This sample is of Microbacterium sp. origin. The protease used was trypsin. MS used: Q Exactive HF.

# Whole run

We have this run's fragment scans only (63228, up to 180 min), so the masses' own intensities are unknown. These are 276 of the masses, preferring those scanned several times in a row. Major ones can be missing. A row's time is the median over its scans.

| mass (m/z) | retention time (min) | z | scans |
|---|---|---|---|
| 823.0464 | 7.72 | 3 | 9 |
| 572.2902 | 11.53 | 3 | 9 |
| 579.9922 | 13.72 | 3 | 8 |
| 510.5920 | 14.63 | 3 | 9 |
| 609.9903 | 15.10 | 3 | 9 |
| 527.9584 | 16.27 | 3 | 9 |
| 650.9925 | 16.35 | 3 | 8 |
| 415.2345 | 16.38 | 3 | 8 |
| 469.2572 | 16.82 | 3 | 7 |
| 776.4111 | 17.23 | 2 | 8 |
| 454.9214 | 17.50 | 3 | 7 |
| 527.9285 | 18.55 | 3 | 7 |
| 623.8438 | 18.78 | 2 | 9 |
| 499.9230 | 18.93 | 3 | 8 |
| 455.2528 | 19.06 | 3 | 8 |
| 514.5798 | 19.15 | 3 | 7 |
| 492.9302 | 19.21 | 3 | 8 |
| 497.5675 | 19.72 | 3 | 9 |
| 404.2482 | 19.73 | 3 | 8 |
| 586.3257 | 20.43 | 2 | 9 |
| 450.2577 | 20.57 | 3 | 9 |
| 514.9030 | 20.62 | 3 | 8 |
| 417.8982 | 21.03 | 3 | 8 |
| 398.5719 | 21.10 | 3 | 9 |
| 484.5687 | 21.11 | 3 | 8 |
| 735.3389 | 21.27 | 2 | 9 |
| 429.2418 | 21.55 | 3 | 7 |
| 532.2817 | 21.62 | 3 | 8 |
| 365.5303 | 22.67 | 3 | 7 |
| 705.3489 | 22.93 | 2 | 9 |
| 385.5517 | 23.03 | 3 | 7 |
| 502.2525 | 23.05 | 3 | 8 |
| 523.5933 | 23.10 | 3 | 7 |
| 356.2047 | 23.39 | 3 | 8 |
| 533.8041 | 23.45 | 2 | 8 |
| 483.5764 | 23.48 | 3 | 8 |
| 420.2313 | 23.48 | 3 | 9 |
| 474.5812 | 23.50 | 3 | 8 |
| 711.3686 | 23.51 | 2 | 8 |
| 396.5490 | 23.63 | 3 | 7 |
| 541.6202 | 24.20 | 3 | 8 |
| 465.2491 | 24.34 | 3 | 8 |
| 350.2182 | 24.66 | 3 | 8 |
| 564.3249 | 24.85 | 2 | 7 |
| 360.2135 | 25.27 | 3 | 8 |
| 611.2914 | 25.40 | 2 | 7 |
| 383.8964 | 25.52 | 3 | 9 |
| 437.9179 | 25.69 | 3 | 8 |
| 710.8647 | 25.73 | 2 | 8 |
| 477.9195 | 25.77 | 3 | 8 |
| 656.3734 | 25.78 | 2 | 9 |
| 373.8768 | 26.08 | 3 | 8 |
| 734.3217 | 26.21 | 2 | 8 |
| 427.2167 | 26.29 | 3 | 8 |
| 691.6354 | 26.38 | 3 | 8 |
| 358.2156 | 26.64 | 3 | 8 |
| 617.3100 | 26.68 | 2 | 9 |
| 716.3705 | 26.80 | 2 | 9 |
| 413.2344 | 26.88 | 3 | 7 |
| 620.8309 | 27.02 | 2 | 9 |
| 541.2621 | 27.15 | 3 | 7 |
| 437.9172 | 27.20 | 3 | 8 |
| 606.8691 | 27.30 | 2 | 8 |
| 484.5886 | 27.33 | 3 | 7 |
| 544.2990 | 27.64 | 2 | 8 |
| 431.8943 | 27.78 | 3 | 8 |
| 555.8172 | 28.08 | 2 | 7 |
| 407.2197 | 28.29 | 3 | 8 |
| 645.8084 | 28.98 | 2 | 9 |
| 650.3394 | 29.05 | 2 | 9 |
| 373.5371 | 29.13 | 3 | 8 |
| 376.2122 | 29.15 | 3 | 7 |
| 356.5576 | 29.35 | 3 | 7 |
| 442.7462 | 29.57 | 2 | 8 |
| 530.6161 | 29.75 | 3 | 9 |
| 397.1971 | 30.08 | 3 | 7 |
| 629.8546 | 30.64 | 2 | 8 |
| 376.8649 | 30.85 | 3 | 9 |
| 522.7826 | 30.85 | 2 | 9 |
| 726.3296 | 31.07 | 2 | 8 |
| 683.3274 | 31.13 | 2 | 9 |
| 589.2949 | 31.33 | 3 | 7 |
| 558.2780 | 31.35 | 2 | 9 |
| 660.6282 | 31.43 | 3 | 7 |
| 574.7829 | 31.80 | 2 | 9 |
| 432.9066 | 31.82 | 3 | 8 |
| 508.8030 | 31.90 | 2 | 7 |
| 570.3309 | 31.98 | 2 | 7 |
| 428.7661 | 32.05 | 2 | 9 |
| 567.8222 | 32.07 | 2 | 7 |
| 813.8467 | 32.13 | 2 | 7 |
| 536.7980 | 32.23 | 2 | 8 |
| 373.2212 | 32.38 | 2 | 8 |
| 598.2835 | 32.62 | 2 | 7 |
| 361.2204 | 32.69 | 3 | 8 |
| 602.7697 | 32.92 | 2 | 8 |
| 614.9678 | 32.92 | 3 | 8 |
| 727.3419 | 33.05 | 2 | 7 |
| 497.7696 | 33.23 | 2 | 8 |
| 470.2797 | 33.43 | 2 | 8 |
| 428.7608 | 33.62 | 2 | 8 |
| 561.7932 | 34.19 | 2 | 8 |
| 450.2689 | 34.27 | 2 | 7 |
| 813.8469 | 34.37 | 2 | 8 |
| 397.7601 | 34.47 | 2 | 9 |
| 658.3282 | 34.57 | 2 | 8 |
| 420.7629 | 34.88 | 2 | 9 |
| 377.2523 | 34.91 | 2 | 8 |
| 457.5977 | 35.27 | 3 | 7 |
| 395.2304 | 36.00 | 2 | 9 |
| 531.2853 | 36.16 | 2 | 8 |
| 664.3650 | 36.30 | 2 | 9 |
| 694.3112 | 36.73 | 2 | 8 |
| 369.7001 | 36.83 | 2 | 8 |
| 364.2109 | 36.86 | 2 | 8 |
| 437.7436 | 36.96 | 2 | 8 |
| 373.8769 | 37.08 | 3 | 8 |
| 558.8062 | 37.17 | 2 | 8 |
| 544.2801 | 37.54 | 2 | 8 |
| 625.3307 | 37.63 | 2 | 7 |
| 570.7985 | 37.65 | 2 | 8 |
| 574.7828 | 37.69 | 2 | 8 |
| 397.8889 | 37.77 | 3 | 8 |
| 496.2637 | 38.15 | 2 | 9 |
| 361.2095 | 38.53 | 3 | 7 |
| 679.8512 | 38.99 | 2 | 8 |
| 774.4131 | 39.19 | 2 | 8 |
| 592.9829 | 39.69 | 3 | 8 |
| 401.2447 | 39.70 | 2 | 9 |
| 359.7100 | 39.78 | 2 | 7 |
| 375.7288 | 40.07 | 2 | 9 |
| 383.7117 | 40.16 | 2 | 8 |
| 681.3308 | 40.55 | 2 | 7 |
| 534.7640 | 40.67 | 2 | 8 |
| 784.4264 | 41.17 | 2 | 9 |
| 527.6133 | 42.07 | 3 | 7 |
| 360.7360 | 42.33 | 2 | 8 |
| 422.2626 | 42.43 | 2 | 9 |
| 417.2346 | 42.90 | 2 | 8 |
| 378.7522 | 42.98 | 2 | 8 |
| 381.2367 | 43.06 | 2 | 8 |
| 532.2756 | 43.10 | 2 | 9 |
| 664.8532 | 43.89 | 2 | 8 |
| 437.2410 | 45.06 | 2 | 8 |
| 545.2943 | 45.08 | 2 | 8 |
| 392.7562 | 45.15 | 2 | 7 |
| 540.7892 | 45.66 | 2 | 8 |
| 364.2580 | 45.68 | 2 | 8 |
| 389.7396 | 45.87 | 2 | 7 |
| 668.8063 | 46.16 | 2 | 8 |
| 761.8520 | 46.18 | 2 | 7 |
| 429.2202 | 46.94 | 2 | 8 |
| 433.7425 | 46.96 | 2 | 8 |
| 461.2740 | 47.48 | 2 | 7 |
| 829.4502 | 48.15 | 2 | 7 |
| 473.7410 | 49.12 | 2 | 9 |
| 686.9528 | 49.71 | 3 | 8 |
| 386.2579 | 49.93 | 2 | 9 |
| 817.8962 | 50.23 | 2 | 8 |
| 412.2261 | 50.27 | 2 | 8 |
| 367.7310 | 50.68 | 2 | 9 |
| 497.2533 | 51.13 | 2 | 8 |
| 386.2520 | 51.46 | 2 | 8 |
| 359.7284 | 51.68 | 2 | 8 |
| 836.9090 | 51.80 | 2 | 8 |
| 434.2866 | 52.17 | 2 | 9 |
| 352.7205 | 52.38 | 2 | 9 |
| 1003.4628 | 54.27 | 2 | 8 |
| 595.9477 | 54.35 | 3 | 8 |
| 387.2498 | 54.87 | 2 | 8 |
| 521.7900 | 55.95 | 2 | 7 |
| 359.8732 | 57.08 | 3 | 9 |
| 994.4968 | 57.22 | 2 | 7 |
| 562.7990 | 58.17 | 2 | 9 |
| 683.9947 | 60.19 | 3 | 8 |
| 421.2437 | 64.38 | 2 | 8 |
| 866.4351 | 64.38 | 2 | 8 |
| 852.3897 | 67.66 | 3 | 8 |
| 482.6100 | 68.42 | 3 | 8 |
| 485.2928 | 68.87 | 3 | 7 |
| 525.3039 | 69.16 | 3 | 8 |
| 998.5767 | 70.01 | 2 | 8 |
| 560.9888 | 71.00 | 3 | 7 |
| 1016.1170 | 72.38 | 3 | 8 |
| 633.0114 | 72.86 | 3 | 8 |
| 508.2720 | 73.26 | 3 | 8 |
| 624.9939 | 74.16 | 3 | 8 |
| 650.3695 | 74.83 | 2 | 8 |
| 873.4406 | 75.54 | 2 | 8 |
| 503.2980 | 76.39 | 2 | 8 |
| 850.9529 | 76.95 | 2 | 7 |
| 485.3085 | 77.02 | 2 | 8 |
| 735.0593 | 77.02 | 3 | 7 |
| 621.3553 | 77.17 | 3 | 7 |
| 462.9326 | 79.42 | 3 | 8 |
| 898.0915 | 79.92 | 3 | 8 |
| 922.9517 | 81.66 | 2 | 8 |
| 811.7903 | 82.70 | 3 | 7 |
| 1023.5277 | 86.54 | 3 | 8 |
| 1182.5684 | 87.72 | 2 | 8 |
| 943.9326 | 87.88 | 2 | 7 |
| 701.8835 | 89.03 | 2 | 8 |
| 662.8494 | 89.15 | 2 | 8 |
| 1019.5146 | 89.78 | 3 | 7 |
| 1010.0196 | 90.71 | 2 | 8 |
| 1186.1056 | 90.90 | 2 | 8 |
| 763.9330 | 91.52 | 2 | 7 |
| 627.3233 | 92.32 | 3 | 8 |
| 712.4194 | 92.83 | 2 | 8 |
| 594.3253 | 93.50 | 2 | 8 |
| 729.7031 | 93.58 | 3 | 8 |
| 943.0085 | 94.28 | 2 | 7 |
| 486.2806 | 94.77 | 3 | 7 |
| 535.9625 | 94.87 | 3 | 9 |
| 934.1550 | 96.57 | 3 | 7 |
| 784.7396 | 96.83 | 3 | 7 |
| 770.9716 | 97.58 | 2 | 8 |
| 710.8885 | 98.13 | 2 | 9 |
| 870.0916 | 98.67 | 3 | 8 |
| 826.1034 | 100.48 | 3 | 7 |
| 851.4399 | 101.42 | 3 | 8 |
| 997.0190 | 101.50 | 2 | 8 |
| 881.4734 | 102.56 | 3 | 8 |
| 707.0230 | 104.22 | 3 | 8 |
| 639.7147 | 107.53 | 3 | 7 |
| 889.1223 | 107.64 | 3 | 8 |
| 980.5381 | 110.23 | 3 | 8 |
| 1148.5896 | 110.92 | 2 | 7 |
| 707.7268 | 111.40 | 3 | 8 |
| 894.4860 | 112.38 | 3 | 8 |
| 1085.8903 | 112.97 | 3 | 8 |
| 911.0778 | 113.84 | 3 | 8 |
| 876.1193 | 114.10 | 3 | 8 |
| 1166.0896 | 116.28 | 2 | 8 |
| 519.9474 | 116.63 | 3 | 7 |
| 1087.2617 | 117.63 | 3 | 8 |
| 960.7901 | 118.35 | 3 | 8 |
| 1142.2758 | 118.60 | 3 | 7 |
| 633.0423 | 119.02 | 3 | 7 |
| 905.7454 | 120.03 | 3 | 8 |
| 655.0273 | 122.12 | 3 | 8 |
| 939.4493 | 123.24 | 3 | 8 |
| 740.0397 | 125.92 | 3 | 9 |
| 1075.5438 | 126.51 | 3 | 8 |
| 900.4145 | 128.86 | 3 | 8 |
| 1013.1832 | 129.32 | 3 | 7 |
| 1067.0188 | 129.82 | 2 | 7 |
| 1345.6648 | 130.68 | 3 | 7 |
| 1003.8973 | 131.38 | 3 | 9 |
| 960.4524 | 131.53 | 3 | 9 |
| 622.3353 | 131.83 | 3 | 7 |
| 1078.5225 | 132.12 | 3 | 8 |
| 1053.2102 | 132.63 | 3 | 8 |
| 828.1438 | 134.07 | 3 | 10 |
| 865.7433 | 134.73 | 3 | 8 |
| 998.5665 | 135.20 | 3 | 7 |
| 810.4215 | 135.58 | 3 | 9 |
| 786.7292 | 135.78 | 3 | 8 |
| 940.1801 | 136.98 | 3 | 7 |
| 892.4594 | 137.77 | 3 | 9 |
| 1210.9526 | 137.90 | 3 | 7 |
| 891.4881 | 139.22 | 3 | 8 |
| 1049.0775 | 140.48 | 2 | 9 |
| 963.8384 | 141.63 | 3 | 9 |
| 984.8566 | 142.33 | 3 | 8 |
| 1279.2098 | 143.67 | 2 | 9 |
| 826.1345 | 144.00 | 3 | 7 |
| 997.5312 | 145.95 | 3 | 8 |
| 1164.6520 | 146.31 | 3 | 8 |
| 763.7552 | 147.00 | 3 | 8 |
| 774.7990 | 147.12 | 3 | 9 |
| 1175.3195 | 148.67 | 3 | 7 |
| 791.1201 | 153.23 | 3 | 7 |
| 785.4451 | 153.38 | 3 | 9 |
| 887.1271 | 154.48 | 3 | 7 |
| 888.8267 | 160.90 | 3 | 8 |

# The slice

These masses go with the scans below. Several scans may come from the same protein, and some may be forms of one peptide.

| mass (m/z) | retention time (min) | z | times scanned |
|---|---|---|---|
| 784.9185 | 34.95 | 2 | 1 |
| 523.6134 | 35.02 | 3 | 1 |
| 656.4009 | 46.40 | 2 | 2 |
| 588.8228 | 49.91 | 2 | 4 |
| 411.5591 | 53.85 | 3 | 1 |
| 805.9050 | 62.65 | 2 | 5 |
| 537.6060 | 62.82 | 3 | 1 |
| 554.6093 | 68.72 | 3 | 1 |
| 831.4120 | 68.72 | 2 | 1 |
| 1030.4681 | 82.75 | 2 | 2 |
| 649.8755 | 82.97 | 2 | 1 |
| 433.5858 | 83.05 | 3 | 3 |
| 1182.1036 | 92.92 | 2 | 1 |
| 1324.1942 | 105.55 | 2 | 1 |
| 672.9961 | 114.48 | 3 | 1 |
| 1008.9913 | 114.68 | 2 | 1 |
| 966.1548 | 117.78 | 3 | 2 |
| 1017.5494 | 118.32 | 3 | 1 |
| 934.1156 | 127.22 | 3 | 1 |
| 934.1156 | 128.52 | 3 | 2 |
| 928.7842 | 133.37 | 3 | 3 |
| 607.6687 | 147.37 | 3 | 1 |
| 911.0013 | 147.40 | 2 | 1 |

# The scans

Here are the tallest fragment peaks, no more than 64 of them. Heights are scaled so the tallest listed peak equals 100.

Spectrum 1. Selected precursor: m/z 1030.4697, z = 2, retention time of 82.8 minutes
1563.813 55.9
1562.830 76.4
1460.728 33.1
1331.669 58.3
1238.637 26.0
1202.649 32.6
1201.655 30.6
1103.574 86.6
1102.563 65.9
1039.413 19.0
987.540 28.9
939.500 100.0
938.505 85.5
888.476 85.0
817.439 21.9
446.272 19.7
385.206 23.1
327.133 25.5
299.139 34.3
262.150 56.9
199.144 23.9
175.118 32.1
Possible peptides:
1. YYGGC(cam)EEVDVAEELAISR [98%]
Fragment ions: 175.118 y1+ +R, 262.150 y2+ +S, 446.272 y4+ +AI, 817.439 y7+ +EEL, 888.476 y8+ +A, 987.540 y9+ +V, 1102.563 y10+ +D, 327.133 b2+ +YY, 299.139 a2+, 385.206 VDVA internal, 1103.574 y10+ isotope

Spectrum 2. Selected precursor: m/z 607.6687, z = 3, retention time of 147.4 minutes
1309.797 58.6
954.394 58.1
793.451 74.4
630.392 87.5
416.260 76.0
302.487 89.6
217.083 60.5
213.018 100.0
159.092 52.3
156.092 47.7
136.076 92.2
Possible peptides:
1. TDVWALGATLYTLLAGR [90%]
Source protein: non-specific serine/threonine protein kinase (MLI01_16210, A0A4Y4B522, Microbacterium maritypicum)
Fragment ions: 416.260 y4+, 630.392 y6+ +TL, 793.451 y7+ +Y, 217.083 b2+ +TD, 136.076 immonium Y, 159.092 immonium W

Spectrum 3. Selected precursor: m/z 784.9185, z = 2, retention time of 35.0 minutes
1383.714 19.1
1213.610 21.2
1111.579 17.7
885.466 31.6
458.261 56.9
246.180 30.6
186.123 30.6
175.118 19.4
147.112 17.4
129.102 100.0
Possible peptides:
1. GKGIDNVLAENPDVK [90%]
Fragment ions: 147.112 y1+ +K, 246.180 y2+ +V, 458.261 y4+ +PD, 885.466 y8+, 1213.610 y11+ +DNV, 1383.714 y13+ +GI, 186.123 b2+ +GK, 1111.579 b11+, 129.102 y1-H2O+

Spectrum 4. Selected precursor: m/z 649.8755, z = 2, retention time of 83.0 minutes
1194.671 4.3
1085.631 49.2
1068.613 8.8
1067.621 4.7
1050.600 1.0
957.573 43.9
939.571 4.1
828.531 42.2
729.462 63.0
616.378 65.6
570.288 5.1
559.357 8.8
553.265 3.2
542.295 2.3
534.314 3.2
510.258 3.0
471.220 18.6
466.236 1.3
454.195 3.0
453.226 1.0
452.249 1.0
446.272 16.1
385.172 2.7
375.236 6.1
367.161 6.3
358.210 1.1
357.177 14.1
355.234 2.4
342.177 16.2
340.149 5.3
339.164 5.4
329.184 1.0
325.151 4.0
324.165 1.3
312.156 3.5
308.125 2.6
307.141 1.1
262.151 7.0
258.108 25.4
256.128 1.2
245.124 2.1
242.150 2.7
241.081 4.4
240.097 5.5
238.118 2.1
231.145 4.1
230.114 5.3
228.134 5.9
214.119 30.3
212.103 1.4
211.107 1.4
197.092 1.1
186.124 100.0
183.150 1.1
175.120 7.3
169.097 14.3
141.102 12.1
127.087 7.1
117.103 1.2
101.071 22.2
Possible peptides:
1. NVQEVIGLALSR [99%]
Source protein: Glycerol kinase GlpK (glpK, A0ACD4B1M4, Microbacterium maritypicum)
Fragment ions: 175.120 y1+ +R, 262.151 y2+ +S, 375.236 y3+ +L, 446.272 y4+ +A, 559.357 y5+ +L, 616.378 y6+ +G, 729.462 y7+ +I, 828.531 y8+ +V, 957.573 y9+ +E, 1085.631 y10+ +Q, 214.119 b2+ +NV, 342.177 b3+ +Q, 471.220 b4+ +E, 570.288 b5+ +V, 245.124 y2-NH3+, 358.210 y3-NH3+, 939.571 y9-H2O+, 1067.621 y10-H2O+, 1068.613 y10-NH3+, 534.314 y10-H2O++, 197.092 b2-NH3+, 324.165 b3-H2O+, 325.151 b3-NH3+, 454.195 b4-NH3+, 553.265 b5-NH3+, 186.124 a2+, 542.295 a5+, 228.134 VQ internal, 230.114 QE-CO internal, 240.097 QE-H2O internal, 242.150 GLA internal, 258.108 QE internal, 339.164 VQE-H2O internal, 355.234 IGLA internal, 357.177 VQE internal, 101.071 immonium Q

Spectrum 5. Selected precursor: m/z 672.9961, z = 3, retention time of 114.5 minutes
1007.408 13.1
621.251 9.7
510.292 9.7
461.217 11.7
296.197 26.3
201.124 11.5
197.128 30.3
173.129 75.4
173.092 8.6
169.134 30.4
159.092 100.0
Possible peptides:
1. TVPVVVDLWAEWC(cam)GPC(cam)K via the M+1 peak [90%]
Source protein: Tetratricopeptide repeat protein (NMQ05_09540, A0ACD4B1L1, Microbacterium maritypicum)
Fragment ions: 461.217 y4+, 621.251 y5+ +C(cam), 1007.408 y8+ +AEW, 201.124 b2+ +TV, 173.129 a2+, 169.134 VP-CO internal, 197.128 VP internal, 296.197 VPV internal, 510.292 PVVVD internal, 159.092 immonium W

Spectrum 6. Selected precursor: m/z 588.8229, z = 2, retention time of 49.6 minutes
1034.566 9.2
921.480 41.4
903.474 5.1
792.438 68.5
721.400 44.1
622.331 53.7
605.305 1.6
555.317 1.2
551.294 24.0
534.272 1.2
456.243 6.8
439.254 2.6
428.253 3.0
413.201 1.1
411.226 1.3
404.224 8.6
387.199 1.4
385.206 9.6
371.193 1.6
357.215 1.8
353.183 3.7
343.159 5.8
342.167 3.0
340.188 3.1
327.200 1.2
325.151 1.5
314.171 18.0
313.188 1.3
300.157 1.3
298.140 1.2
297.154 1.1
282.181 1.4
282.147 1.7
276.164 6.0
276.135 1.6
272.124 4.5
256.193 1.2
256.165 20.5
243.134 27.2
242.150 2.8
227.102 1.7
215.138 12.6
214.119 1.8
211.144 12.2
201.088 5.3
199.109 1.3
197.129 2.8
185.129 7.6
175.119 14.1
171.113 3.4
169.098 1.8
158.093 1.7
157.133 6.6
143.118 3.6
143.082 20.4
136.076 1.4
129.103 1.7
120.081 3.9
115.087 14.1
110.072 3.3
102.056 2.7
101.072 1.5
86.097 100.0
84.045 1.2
Possible peptides:
1. AALEAVAFQTR [99%]
Source protein: Glycerol kinase GlpK (glpK, A0ACD4B1M4, Microbacterium maritypicum)
Fragment ions: 175.119 y1+ +R, 276.164 y2+ +T, 404.224 y3+ +Q, 551.294 y4+ +F, 622.331 y5+ +A, 721.400 y6+ +V, 792.438 y7+ +A, 921.480 y8+ +E, 1034.566 y9+ +L, 143.082 b2+ +AA, 256.165 b3+ +L, 385.206 b4+ +E, 456.243 b5+ +A, 555.317 b6+ +V, 158.093 y1-NH3+, 387.199 y3-NH3+, 534.272 y4-NH3+, 605.305 y5-NH3+, 903.474 y8-H2O+, 115.087 a2+, 357.215 a4+, 428.253 a5+, 143.118 AV-CO internal, 157.133 AL-CO internal, 171.113 AV internal, 185.129 AL internal, 201.088 EA internal, 215.138 LE-CO internal, 242.150 AVA internal, 243.134 LE internal, 276.135 FQ internal, 282.147 EAV-H2O internal, 300.157 EAV internal, 314.171 ALE internal, 371.193 EAVA internal, 84.045 immonium E-H2O, 86.097 immonium L/I, 101.072 immonium Q, 102.056 immonium E, 120.081 immonium F

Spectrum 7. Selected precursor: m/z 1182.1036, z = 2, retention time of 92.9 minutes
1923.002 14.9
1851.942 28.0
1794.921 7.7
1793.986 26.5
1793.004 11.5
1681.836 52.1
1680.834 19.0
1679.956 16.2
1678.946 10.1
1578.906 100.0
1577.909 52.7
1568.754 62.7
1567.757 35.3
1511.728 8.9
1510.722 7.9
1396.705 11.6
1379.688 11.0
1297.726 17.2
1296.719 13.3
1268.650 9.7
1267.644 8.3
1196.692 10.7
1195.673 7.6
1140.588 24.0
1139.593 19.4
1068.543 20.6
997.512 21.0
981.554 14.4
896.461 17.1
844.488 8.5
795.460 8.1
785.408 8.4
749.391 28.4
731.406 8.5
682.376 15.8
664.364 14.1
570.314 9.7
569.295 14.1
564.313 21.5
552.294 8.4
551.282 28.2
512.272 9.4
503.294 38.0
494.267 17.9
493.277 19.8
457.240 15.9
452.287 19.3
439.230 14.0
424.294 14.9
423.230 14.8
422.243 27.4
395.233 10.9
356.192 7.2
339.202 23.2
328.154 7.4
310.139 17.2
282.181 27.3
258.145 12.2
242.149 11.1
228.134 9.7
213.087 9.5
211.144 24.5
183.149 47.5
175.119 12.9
Possible peptides:
1. ETPIAGILGDQ(deam)QAATFGQAAFQK [55%]
2. ETPIAGILGDQQ(deam)AATFGQAAFQK [40%]
Source protein: Glycerol kinase GlpK (glpK, A0ACD4B1M4, Microbacterium maritypicum)
Fragment ions for the first candidate: 422.243 y3+ +FQK, 493.277 y4+ +A, 564.313 y5+ +A, 749.391 y7+ +GQ, 896.461 y8+ +F, 997.512 y9+ +T, 1068.543 y10+ +A, 1139.593 y11+ +A, 1267.644 y12+ +Q, 1396.705 y13+ +Q(deam), 1511.728 y14+ +D, 1568.754 y15+ +G, 1681.836 y16+ +L, 1794.921 y17+ +I, 1851.942 y18+ +G, 328.154 b3+ +ETP, 512.272 b5+ +IA, 569.295 b6+ +G, 682.376 b7+ +I, 795.460 b8+ +L, 258.145 y2-NH3+, 213.087 b2-H2O+, 310.139 b3-H2O+, 423.230 b4-H2O+, 494.267 b5-H2O+, 551.282 b6-H2O+, 664.364 b7-H2O+, 183.149 PI-CO internal, 211.144 PI internal, 242.149 IAG internal, 282.181 PIA internal, 339.202 PIAG internal, 452.287 PIAGI internal, 1140.588 y11+ isotope, 1268.650 y12+ isotope

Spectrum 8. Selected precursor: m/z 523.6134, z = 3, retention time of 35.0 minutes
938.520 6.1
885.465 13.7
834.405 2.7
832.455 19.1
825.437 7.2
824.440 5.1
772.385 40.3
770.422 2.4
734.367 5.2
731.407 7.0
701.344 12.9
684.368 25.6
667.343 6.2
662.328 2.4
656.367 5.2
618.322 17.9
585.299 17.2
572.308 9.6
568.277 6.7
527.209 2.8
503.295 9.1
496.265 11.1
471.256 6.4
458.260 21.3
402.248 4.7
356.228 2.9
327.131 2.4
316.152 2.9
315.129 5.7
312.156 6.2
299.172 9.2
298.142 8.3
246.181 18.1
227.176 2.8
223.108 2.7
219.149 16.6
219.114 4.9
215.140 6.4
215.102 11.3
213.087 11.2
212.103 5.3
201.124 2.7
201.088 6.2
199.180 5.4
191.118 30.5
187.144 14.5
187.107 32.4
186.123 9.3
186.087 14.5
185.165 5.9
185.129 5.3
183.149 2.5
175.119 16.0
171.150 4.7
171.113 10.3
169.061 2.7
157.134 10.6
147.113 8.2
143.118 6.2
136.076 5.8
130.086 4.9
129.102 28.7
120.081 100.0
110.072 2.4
Same neutral mass as scan 3, in a different charge state and at about the same time. Shared peaks include scan 3's b2+, y1+, y2+, y4+ and y8+.
Possible peptides:
1. GKGIDNVLAENPDVK [99%]
Fragment ions: 147.113 y1+ +K, 246.181 y2+ +V, 458.260 y4+ +PD, 572.308 y5+ +N, 701.344 y6+ +E, 772.385 y7+ +A, 885.465 y8+ +L, 186.123 b2+ +GK, 356.228 b4+ +GI, 471.256 b5+ +D, 585.299 b6+ +N, 684.368 b7+ +V, 662.328 b13++, 129.102 y1-H2O+, 130.086 y1-NH3+, 568.277 b6-NH3+, 667.343 b7-NH3+, 312.156 PDV internal, 315.129 AEN internal, 327.131 NPD internal
Likely interfering peptide: DVTIDTGAVR [z=2] - 175.119 y1+, 215.102 b2+, 316.152 b3+, 402.248 y4+, 503.295 y5+, 618.322 y6+, 731.407 y7+, 832.455 y8+

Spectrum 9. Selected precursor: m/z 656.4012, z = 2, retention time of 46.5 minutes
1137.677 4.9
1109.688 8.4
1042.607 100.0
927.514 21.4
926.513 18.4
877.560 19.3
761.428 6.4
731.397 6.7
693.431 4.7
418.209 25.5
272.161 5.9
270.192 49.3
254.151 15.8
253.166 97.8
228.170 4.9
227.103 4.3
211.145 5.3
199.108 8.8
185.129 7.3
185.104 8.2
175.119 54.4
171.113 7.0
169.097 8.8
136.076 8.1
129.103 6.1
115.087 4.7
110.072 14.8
Possible peptides:
1. IRPAIAALAPYR [90%]
Source protein: Aromatic amino acid aminotransferase (pat, A0A4Y4B141, Microbacterium maritypicum)
Fragment ions: 175.119 y1+ +R, 761.428 y7+, 1042.607 y10+ +PAI, 270.192 b2+ +IR, 877.560 b9+, 1137.677 b11+ +PY, 418.209 y3-NH3+, 253.166 b2-NH3+, 1109.688 a11+, 169.097 PA internal, 185.129 AI internal, 136.076 immonium Y

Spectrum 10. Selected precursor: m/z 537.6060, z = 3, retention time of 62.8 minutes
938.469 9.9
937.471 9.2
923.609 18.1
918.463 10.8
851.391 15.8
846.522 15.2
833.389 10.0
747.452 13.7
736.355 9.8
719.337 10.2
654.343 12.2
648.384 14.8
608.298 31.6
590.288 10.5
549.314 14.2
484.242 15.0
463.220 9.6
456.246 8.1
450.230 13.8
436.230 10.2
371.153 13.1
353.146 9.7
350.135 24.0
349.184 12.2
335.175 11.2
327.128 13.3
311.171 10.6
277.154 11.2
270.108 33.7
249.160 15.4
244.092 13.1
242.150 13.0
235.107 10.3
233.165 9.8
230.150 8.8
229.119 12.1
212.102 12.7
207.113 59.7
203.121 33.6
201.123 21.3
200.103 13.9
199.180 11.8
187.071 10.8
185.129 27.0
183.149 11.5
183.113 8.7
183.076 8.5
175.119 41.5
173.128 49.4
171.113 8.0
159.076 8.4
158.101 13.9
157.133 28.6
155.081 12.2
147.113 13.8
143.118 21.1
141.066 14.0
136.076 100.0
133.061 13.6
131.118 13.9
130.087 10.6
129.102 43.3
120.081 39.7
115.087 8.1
Possible peptides:
1. ADYILAIDQGTTSSR [99%]
Source protein: Glycerol kinase GlpK (glpK, A0ACD4B1M4, Microbacterium maritypicum)
Fragment ions: 175.119 y1+ +R, 349.184 y3+ +SS, 450.230 y4+ +T, 608.298 y6+ +GT, 736.355 y7+ +Q, 851.391 y8+ +D, 187.071 b2+ +AD, 350.135 b3+ +Y, 463.220 b4+ +I, 590.288 y6-H2O+, 719.337 y7-NH3+, 159.076 a2+, 136.076 immonium Y

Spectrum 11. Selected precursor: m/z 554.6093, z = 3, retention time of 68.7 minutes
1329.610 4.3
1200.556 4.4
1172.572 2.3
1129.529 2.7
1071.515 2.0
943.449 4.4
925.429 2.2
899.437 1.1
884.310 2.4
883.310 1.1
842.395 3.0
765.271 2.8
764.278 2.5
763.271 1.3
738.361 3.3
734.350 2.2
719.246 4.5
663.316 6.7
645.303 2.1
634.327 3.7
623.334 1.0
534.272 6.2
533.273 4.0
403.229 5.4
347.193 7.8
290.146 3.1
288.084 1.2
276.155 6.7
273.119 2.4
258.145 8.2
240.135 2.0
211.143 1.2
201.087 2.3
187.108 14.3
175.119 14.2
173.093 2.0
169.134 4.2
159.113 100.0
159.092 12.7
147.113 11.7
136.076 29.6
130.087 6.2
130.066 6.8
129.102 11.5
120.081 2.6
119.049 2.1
Possible peptides:
1. SVDDGVRDAITWAEK [99%]
Fragment ions: 147.113 y1+ +K, 276.155 y2+ +E, 347.193 y3+ +A, 533.273 y4+ +W, 634.327 y5+ +T, 623.334 y11++, 738.361 y13++ +DD, 187.108 b2+ +SV, 129.102 y1-H2O+, 130.087 y1-NH3+, 258.145 y2-H2O+, 159.113 a2+, 173.093 AE-CO internal, 201.087 AE internal, 288.084 DDG internal, 159.092 immonium W

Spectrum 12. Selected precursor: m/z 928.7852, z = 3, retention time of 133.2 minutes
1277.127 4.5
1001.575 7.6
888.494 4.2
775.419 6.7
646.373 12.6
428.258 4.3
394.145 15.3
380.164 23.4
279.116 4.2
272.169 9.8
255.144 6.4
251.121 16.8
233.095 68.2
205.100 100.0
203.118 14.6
Possible peptides:
1. TMFMDLETLEWRDDILEAFGVPR [90%]
Source protein: Glycerol kinase GlpK (glpK, A0ACD4B1M4, Microbacterium maritypicum)
Fragment ions: 272.169 y2+ +PR, 428.258 y4+ +GV, 646.373 y6+ +AF, 775.419 y7+ +E, 888.494 y8+ +L, 1001.575 y9+ +I, 233.095 b2+ +TM, 380.164 b3+ +F, 255.144 y2-NH3+, 205.100 a2+, 251.121 MF-CO internal, 279.116 MF internal, 394.145 FMD internal

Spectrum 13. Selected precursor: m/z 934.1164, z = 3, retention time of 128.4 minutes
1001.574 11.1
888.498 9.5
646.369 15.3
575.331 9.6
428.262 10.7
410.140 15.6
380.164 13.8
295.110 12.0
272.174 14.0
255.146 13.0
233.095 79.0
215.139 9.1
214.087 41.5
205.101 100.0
Relative to scan 12, this peptide measures about 15.99 Da heavier. Recurring here: scan 12's b2+, b3+, y2+, y4+, y6+, y8+ and y9+.
Possible peptides:
1. TMFM(ox)DLETLEWRDDILEAFGVPR [90%]
Source protein: Glycerol kinase GlpK (glpK, A0ACD4B1M4, Microbacterium maritypicum)
Fragment ions: 272.174 y2+ +PR, 428.262 y4+ +GV, 575.331 y5+ +F, 646.369 y6+ +A, 888.498 y8+ +LE, 1001.574 y9+ +I, 233.095 b2+ +TM, 380.164 b3+ +F, 255.146 y2-NH3+, 205.101 a2+, 215.139 TL internal, 295.110 FM(ox) internal, 410.140 FM(ox)D internal

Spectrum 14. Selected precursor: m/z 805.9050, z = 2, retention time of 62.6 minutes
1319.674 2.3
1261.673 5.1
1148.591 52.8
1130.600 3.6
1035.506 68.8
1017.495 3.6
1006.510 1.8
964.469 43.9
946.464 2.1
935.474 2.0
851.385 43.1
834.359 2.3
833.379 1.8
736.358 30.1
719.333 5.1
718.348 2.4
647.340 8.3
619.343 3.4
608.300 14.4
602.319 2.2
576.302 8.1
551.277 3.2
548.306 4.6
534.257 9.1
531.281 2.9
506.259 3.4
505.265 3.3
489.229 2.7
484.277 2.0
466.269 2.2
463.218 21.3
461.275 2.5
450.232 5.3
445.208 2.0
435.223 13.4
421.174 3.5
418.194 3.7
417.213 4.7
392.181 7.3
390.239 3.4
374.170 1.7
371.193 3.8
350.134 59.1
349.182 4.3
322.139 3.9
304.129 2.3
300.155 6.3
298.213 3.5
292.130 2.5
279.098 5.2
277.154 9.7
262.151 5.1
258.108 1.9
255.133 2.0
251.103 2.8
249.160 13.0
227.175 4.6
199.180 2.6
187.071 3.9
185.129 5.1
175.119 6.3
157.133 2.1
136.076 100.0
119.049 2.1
The same neutral mass as scan 10, at another charge and at about the same time. Shared peaks include scan 10's b3+, b4+, y1+, y3+, y4+, y6+, y7+ and y8+.
Possible peptides:
1. ADYILAIDQGTTSSR [99%]
Source protein: Glycerol kinase GlpK (glpK, A0ACD4B1M4, Microbacterium maritypicum)
Fragment ions: 175.119 y1+ +R, 262.151 y2+ +S, 349.182 y3+ +S, 450.232 y4+ +T, 551.277 y5+ +T, 608.300 y6+ +G, 736.358 y7+ +Q, 851.385 y8+ +D, 964.469 y9+ +I, 1035.506 y10+ +A, 1148.591 y11+ +L, 1261.673 y12+ +I, 187.071 b2+ +AD, 350.134 b3+ +Y, 463.218 b4+ +I, 576.302 b5+ +L, 647.340 b6+ +A, 534.257 y5-NH3+, 718.348 y7-H2O+, 719.333 y7-NH3+, 833.379 y8-H2O+, 834.359 y8-NH3+, 946.464 y9-H2O+, 1017.495 y10-H2O+, 445.208 b4-H2O+, 322.139 a3+, 435.223 a4+, 548.306 a5+, 619.343 a6+, 157.133 LA-CO internal, 185.129 LA internal, 199.180 IL-CO internal, 227.175 IL internal, 249.160 YI-CO internal, 251.103 DY-CO internal, 277.154 YI internal, 279.098 DY internal, 298.213 ILA internal, 300.155 AID internal, 390.239 YIL internal, 392.181 DYI internal, 461.275 YILA internal, 505.265 DYIL internal, 136.076 immonium Y

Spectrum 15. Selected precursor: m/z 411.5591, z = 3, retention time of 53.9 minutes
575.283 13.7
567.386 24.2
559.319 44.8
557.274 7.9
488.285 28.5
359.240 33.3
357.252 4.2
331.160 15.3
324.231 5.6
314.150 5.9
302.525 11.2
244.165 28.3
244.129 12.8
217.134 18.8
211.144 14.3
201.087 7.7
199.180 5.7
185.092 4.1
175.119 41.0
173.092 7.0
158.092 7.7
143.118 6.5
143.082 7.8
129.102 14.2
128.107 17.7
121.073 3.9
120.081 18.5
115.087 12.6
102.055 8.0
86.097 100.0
Possible peptides:
1. KDPFSVAEALR [99%]
Source protein: non-specific serine/threonine protein kinase (MLI01_16210, A0A4Y4B522, Microbacterium maritypicum)
Fragment ions: 175.119 y1+ +R, 359.240 y3+ +AL, 488.285 y4+ +E, 559.319 y5+ +A, 244.129 b2+ +KD, 575.283 b5+ +PFS, 158.092 y1-NH3+, 557.274 b5-H2O+, 173.092 AE-CO internal, 201.087 AE internal, 86.097 immonium L/I, 102.055 immonium E, 120.081 immonium F

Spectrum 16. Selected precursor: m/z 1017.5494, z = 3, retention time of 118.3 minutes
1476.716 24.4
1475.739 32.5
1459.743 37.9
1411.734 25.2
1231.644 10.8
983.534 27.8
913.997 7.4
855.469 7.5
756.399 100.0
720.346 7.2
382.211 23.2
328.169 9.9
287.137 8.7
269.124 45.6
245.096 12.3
Possible peptides:
1. AQSIPM(ox)VVALIAGQPVPMFTGAVPEQQVR [45%]
2. AQSIPMVVALIAGQPVPM(ox)FTGAVPEQQVR [10%]
3. other [45%]
Source protein: Tetratricopeptide repeat protein (NMQ05_09540, A0ACD4B1L1, Microbacterium maritypicum), if the peptide is right
Fragment ions for the first candidate: 756.399 y6+, 855.469 y7+ +V, 983.534 y9+ +GA, 1231.644 y11+ +FT, 1459.743 y13+ +PM, 287.137 b3+ +AQS, 269.124 b3-H2O+, 382.211 b4-H2O+, 245.096 PM(ox) internal, 328.169 VPM internal

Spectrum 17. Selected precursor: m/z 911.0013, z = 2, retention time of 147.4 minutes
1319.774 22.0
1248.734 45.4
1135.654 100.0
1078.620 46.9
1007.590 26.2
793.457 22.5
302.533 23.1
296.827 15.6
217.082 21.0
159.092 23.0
Possible peptides:
1. TDVWALGATLYTLLAGR [90%]
Source protein: non-specific serine/threonine protein kinase (MLI01_16210, A0A4Y4B522, Microbacterium maritypicum)
Fragment ions: 793.457 y7+, 1007.590 y9+ +TL, 1078.620 y10+ +A, 1135.654 y11+ +G, 1248.734 y12+ +L, 1319.774 y13+ +A, 217.082 b2+ +TD, 159.092 immonium W

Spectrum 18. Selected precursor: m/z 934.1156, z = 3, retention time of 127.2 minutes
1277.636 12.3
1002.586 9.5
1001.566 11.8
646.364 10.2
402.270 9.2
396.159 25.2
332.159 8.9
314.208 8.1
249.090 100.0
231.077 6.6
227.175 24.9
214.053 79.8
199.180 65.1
Relative to scan 12, the neutral mass is about 15.99 Da heavier. Shared peaks include that scan's y6+ and y9+. Moved by the same mass: scan 12's b2+ to 249.090, b3+ to 396.159.
Possible peptides:
1. TM(ox)FMDLETLEWRDDILEAFGVPR [60%]
2. other [40%]
Source protein: Glycerol kinase GlpK (glpK, A0ACD4B1M4, Microbacterium maritypicum), if the peptide is right
Fragment ions: 646.364 y6+, 1001.566 y9+ +ILE, 249.090 b2+ +TM(ox), 396.159 b3+ +F, 231.077 b2-H2O+, 332.159 b3-CH4SO+, 199.180 IL-CO internal, 227.175 IL internal

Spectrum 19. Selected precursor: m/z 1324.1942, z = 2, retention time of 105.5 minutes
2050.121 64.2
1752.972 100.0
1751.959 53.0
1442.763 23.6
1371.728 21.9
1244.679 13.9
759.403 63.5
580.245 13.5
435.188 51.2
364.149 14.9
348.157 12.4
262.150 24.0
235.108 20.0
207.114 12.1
Possible peptides:
1. SFEAYPSLPLVAGATGVQVPLTADSR via the M+1 peak [90%]
Source protein: Aromatic amino acid aminotransferase (pat, A0A4Y4B141, Microbacterium maritypicum)
Fragment ions: 262.150 y2+ +SR, 759.403 y7+, 1371.728 y14+, 1442.763 y15+ +A, 1751.959 y18+ +PLV, 235.108 b2+ +SF, 364.149 b3+ +E, 435.188 b4+ +A, 580.245 b5-H2O+, 207.114 a2+, 348.157 FEA internal, 1752.972 y18+ isotope

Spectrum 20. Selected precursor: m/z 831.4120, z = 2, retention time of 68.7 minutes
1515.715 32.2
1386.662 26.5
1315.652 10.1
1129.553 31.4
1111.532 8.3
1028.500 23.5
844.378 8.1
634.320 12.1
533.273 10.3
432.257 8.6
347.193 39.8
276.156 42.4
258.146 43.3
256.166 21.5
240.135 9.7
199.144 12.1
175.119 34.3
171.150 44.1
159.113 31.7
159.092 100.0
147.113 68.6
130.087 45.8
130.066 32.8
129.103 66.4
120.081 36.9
Same neutral mass as scan 11, in a different charge state and at about the same time. Shared peaks include scan 11's y1+, y2+, y3+, y4+ and y5+.
Possible peptides:
1. SVDDGVRDAITWAEK [90%]
Fragment ions: 147.113 y1+ +K, 276.156 y2+ +E, 347.193 y3+ +A, 533.273 y4+ +W, 634.320 y5+ +T, 844.378 b8+, 1028.500 b10+ +AI, 1129.553 b11+ +T, 1386.662 b13+ +WA, 1515.715 b14+ +E, 129.103 y1-H2O+, 130.087 y1-NH3+, 258.146 y2-H2O+, 1111.532 b11-H2O+, 159.113 a2+, 159.092 immonium W

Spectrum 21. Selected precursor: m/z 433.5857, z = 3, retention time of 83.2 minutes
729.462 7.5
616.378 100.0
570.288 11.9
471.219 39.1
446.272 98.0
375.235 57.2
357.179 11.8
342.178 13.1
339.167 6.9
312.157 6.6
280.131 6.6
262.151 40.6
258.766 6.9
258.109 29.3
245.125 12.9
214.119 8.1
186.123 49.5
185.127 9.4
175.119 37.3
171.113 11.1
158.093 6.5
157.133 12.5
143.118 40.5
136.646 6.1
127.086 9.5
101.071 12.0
Same neutral mass as scan 4, at another charge and at about the same time. Shared peaks include scan 4's b4+, b5+, y1+, y2+, y3+, y4+, y6+ and y7+.
Possible peptides:
1. NVQEVIGLALSR [99%]
Source protein: Glycerol kinase GlpK (glpK, A0ACD4B1M4, Microbacterium maritypicum)
Fragment ions: 175.119 y1+ +R, 262.151 y2+ +S, 375.235 y3+ +L, 446.272 y4+ +A, 616.378 y6+ +GL, 729.462 y7+ +I, 214.119 b2+ +NV, 342.178 b3+ +Q, 471.219 b4+ +E, 570.288 b5+ +V, 158.093 y1-NH3+, 245.125 y2-NH3+, 186.123 a2+, 143.118 IG-CO internal, 157.133 LA-CO internal, 171.113 IG internal, 185.127 LA internal, 258.109 QE internal, 339.167 VQE-H2O internal, 357.179 VQE internal, 101.071 immonium Q

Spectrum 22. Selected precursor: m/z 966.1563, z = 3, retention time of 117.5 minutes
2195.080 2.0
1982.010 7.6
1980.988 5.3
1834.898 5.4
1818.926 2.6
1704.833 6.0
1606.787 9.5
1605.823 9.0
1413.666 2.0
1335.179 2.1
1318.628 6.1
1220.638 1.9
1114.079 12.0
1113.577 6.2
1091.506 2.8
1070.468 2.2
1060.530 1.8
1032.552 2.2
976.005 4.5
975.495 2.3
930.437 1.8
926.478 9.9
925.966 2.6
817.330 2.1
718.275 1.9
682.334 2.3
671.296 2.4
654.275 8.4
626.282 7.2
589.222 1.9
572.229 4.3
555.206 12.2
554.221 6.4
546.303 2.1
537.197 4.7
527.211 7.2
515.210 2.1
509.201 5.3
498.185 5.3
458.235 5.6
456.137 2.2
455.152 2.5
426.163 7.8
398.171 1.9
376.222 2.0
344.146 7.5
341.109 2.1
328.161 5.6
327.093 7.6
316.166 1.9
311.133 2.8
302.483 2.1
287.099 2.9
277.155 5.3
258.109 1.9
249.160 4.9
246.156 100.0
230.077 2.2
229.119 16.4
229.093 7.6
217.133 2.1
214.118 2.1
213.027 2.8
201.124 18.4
Possible peptides:
1. VEDNGGVYIVPAFSGLFAPYWRPDAR [90%]
Source protein: Glycerol kinase GlpK (glpK, A0ACD4B1M4, Microbacterium maritypicum)
Fragment ions: 246.156 y2+ +AR, 458.235 y4+ +PD, 1060.530 y8+, 925.966 y16++, 975.495 y17++ +V, 1113.577 y19++ +YI, 229.119 b2+ +VE, 344.146 b3+ +D, 515.210 b5+ +NG, 572.229 b6+ +G, 671.296 b7+ +V, 498.185 b5-NH3+, 554.221 b6-H2O+, 555.206 b6-NH3+, 654.275 b7-NH3+, 817.330 b8-NH3+, 1818.926 b18-H2O+, 201.124 a2+, 214.118 GGV internal, 229.093 NGG internal, 230.077 DN internal, 249.160 YI-CO internal, 277.155 YI internal, 287.099 DNG internal, 316.166 PAF internal, 328.161 NGGV internal, 376.222 VYI internal, 976.005 y17++ isotope, 1114.079 y19++ isotope

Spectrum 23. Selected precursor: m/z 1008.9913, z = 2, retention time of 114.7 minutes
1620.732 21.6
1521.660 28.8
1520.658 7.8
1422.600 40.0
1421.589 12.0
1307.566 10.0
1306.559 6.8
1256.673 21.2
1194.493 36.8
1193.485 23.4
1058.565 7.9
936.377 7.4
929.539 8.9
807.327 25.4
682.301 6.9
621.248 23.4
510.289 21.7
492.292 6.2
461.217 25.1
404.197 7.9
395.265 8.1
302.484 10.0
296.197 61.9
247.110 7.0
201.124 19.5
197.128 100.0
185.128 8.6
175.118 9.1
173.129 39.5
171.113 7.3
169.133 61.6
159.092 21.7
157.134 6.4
Possible peptides:
1. TVPVVVDLWAEWC(cam)GPC(cam)K via the M+1 peak [99%]
Source protein: Tetratricopeptide repeat protein (NMQ05_09540, A0ACD4B1L1, Microbacterium maritypicum)
Fragment ions: 404.197 y3+ +PC(cam)K, 461.217 y4+ +G, 621.248 y5+ +C(cam), 807.327 y6+ +W, 936.377 y7+ +E, 1193.485 y9+ +WA, 1306.559 y10+ +L, 1421.589 y11+ +D, 1520.658 y12+ +V, 201.124 b2+ +TV, 173.129 a2+, 296.197 VPV internal, 395.265 VPVV internal, 510.289 PVVVD internal, 159.092 immonium W, 1194.493 y9+ isotope, 1307.566 y10+ isotope, 1422.600 y11+ isotope, 1521.660 y12+ isotope

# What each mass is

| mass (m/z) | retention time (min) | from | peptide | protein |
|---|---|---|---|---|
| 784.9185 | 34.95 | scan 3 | GKGIDNVLAENPDVK | - |
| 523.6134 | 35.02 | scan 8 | GKGIDNVLAENPDVK | - |
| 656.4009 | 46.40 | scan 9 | IRPAIAALAPYR | pat |
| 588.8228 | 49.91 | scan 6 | AALEAVAFQTR | glpK |
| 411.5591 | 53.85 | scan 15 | KDPFSVAEALR | non-specific serine/threonine protein kinase (A0A4Y4B522) |
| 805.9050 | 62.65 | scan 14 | ADYILAIDQGTTSSR | glpK |
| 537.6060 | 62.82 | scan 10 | ADYILAIDQGTTSSR | glpK |
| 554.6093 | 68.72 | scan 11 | SVDDGVRDAITWAEK | - |
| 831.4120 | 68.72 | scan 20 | SVDDGVRDAITWAEK | - |
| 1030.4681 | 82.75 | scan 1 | YYGGC(cam)EEVDVAEELAISR | - |
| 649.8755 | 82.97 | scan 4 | NVQEVIGLALSR | glpK |
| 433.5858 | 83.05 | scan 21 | NVQEVIGLALSR | glpK |
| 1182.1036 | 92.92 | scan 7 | ETPIAGILGDQ(deam)QAATFGQAAFQK (site uncertain) | glpK |
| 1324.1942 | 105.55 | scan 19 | SFEAYPSLPLVAGATGVQVPLTADSR via the M+1 peak | pat |
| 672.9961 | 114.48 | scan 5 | TVPVVVDLWAEWC(cam)GPC(cam)K via the M+1 peak | Tetratricopeptide repeat protein (A0ACD4B1L1) |
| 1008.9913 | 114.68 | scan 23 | TVPVVVDLWAEWC(cam)GPC(cam)K via the M+1 peak | Tetratricopeptide repeat protein (A0ACD4B1L1) |
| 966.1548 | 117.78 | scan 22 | VEDNGGVYIVPAFSGLFAPYWRPDAR | glpK |
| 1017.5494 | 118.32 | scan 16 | AQSIPM(ox)VVALIAGQPVPMFTGAVPEQQVR (only a guess) | Tetratricopeptide repeat protein (A0ACD4B1L1), if the peptide is right |
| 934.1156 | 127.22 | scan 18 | TM(ox)FMDLETLEWRDDILEAFGVPR (uncertain) | glpK, if the peptide is right |
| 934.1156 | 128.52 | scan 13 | TMFM(ox)DLETLEWRDDILEAFGVPR | glpK |
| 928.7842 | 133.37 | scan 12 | TMFMDLETLEWRDDILEAFGVPR | glpK |
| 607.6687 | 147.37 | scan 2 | TDVWALGATLYTLLAGR | non-specific serine/threonine protein kinase (A0A4Y4B522) |
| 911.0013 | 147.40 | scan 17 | TDVWALGATLYTLLAGR | non-specific serine/threonine protein kinase (A0A4Y4B522) |

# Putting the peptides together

- Scans 2, 15 and 17: 2 peptides of non-specific serine/threonine protein kinase (MLI01_16210, A0A4Y4B522, Microbacterium maritypicum). These scans cover residues 106-116 and 191-207 of its 542 residues.
- Scans 4, 6, 7, 10, 12, 13, 14, 21 and 22: 6 peptides of Glycerol kinase GlpK (glpK, A0ACD4B1M4, Microbacterium maritypicum). These scans cover residues 2-16, 54-65, 191-213, 237-259, 338-363 and 381-391 of its 504 residues. Scan 18 may belong here too.
- Scans 9 and 19: 2 peptides of Aromatic amino acid aminotransferase (pat, A0A4Y4B141, Microbacterium maritypicum). These scans cover residues 24-35 and 126-151 of its 370 residues.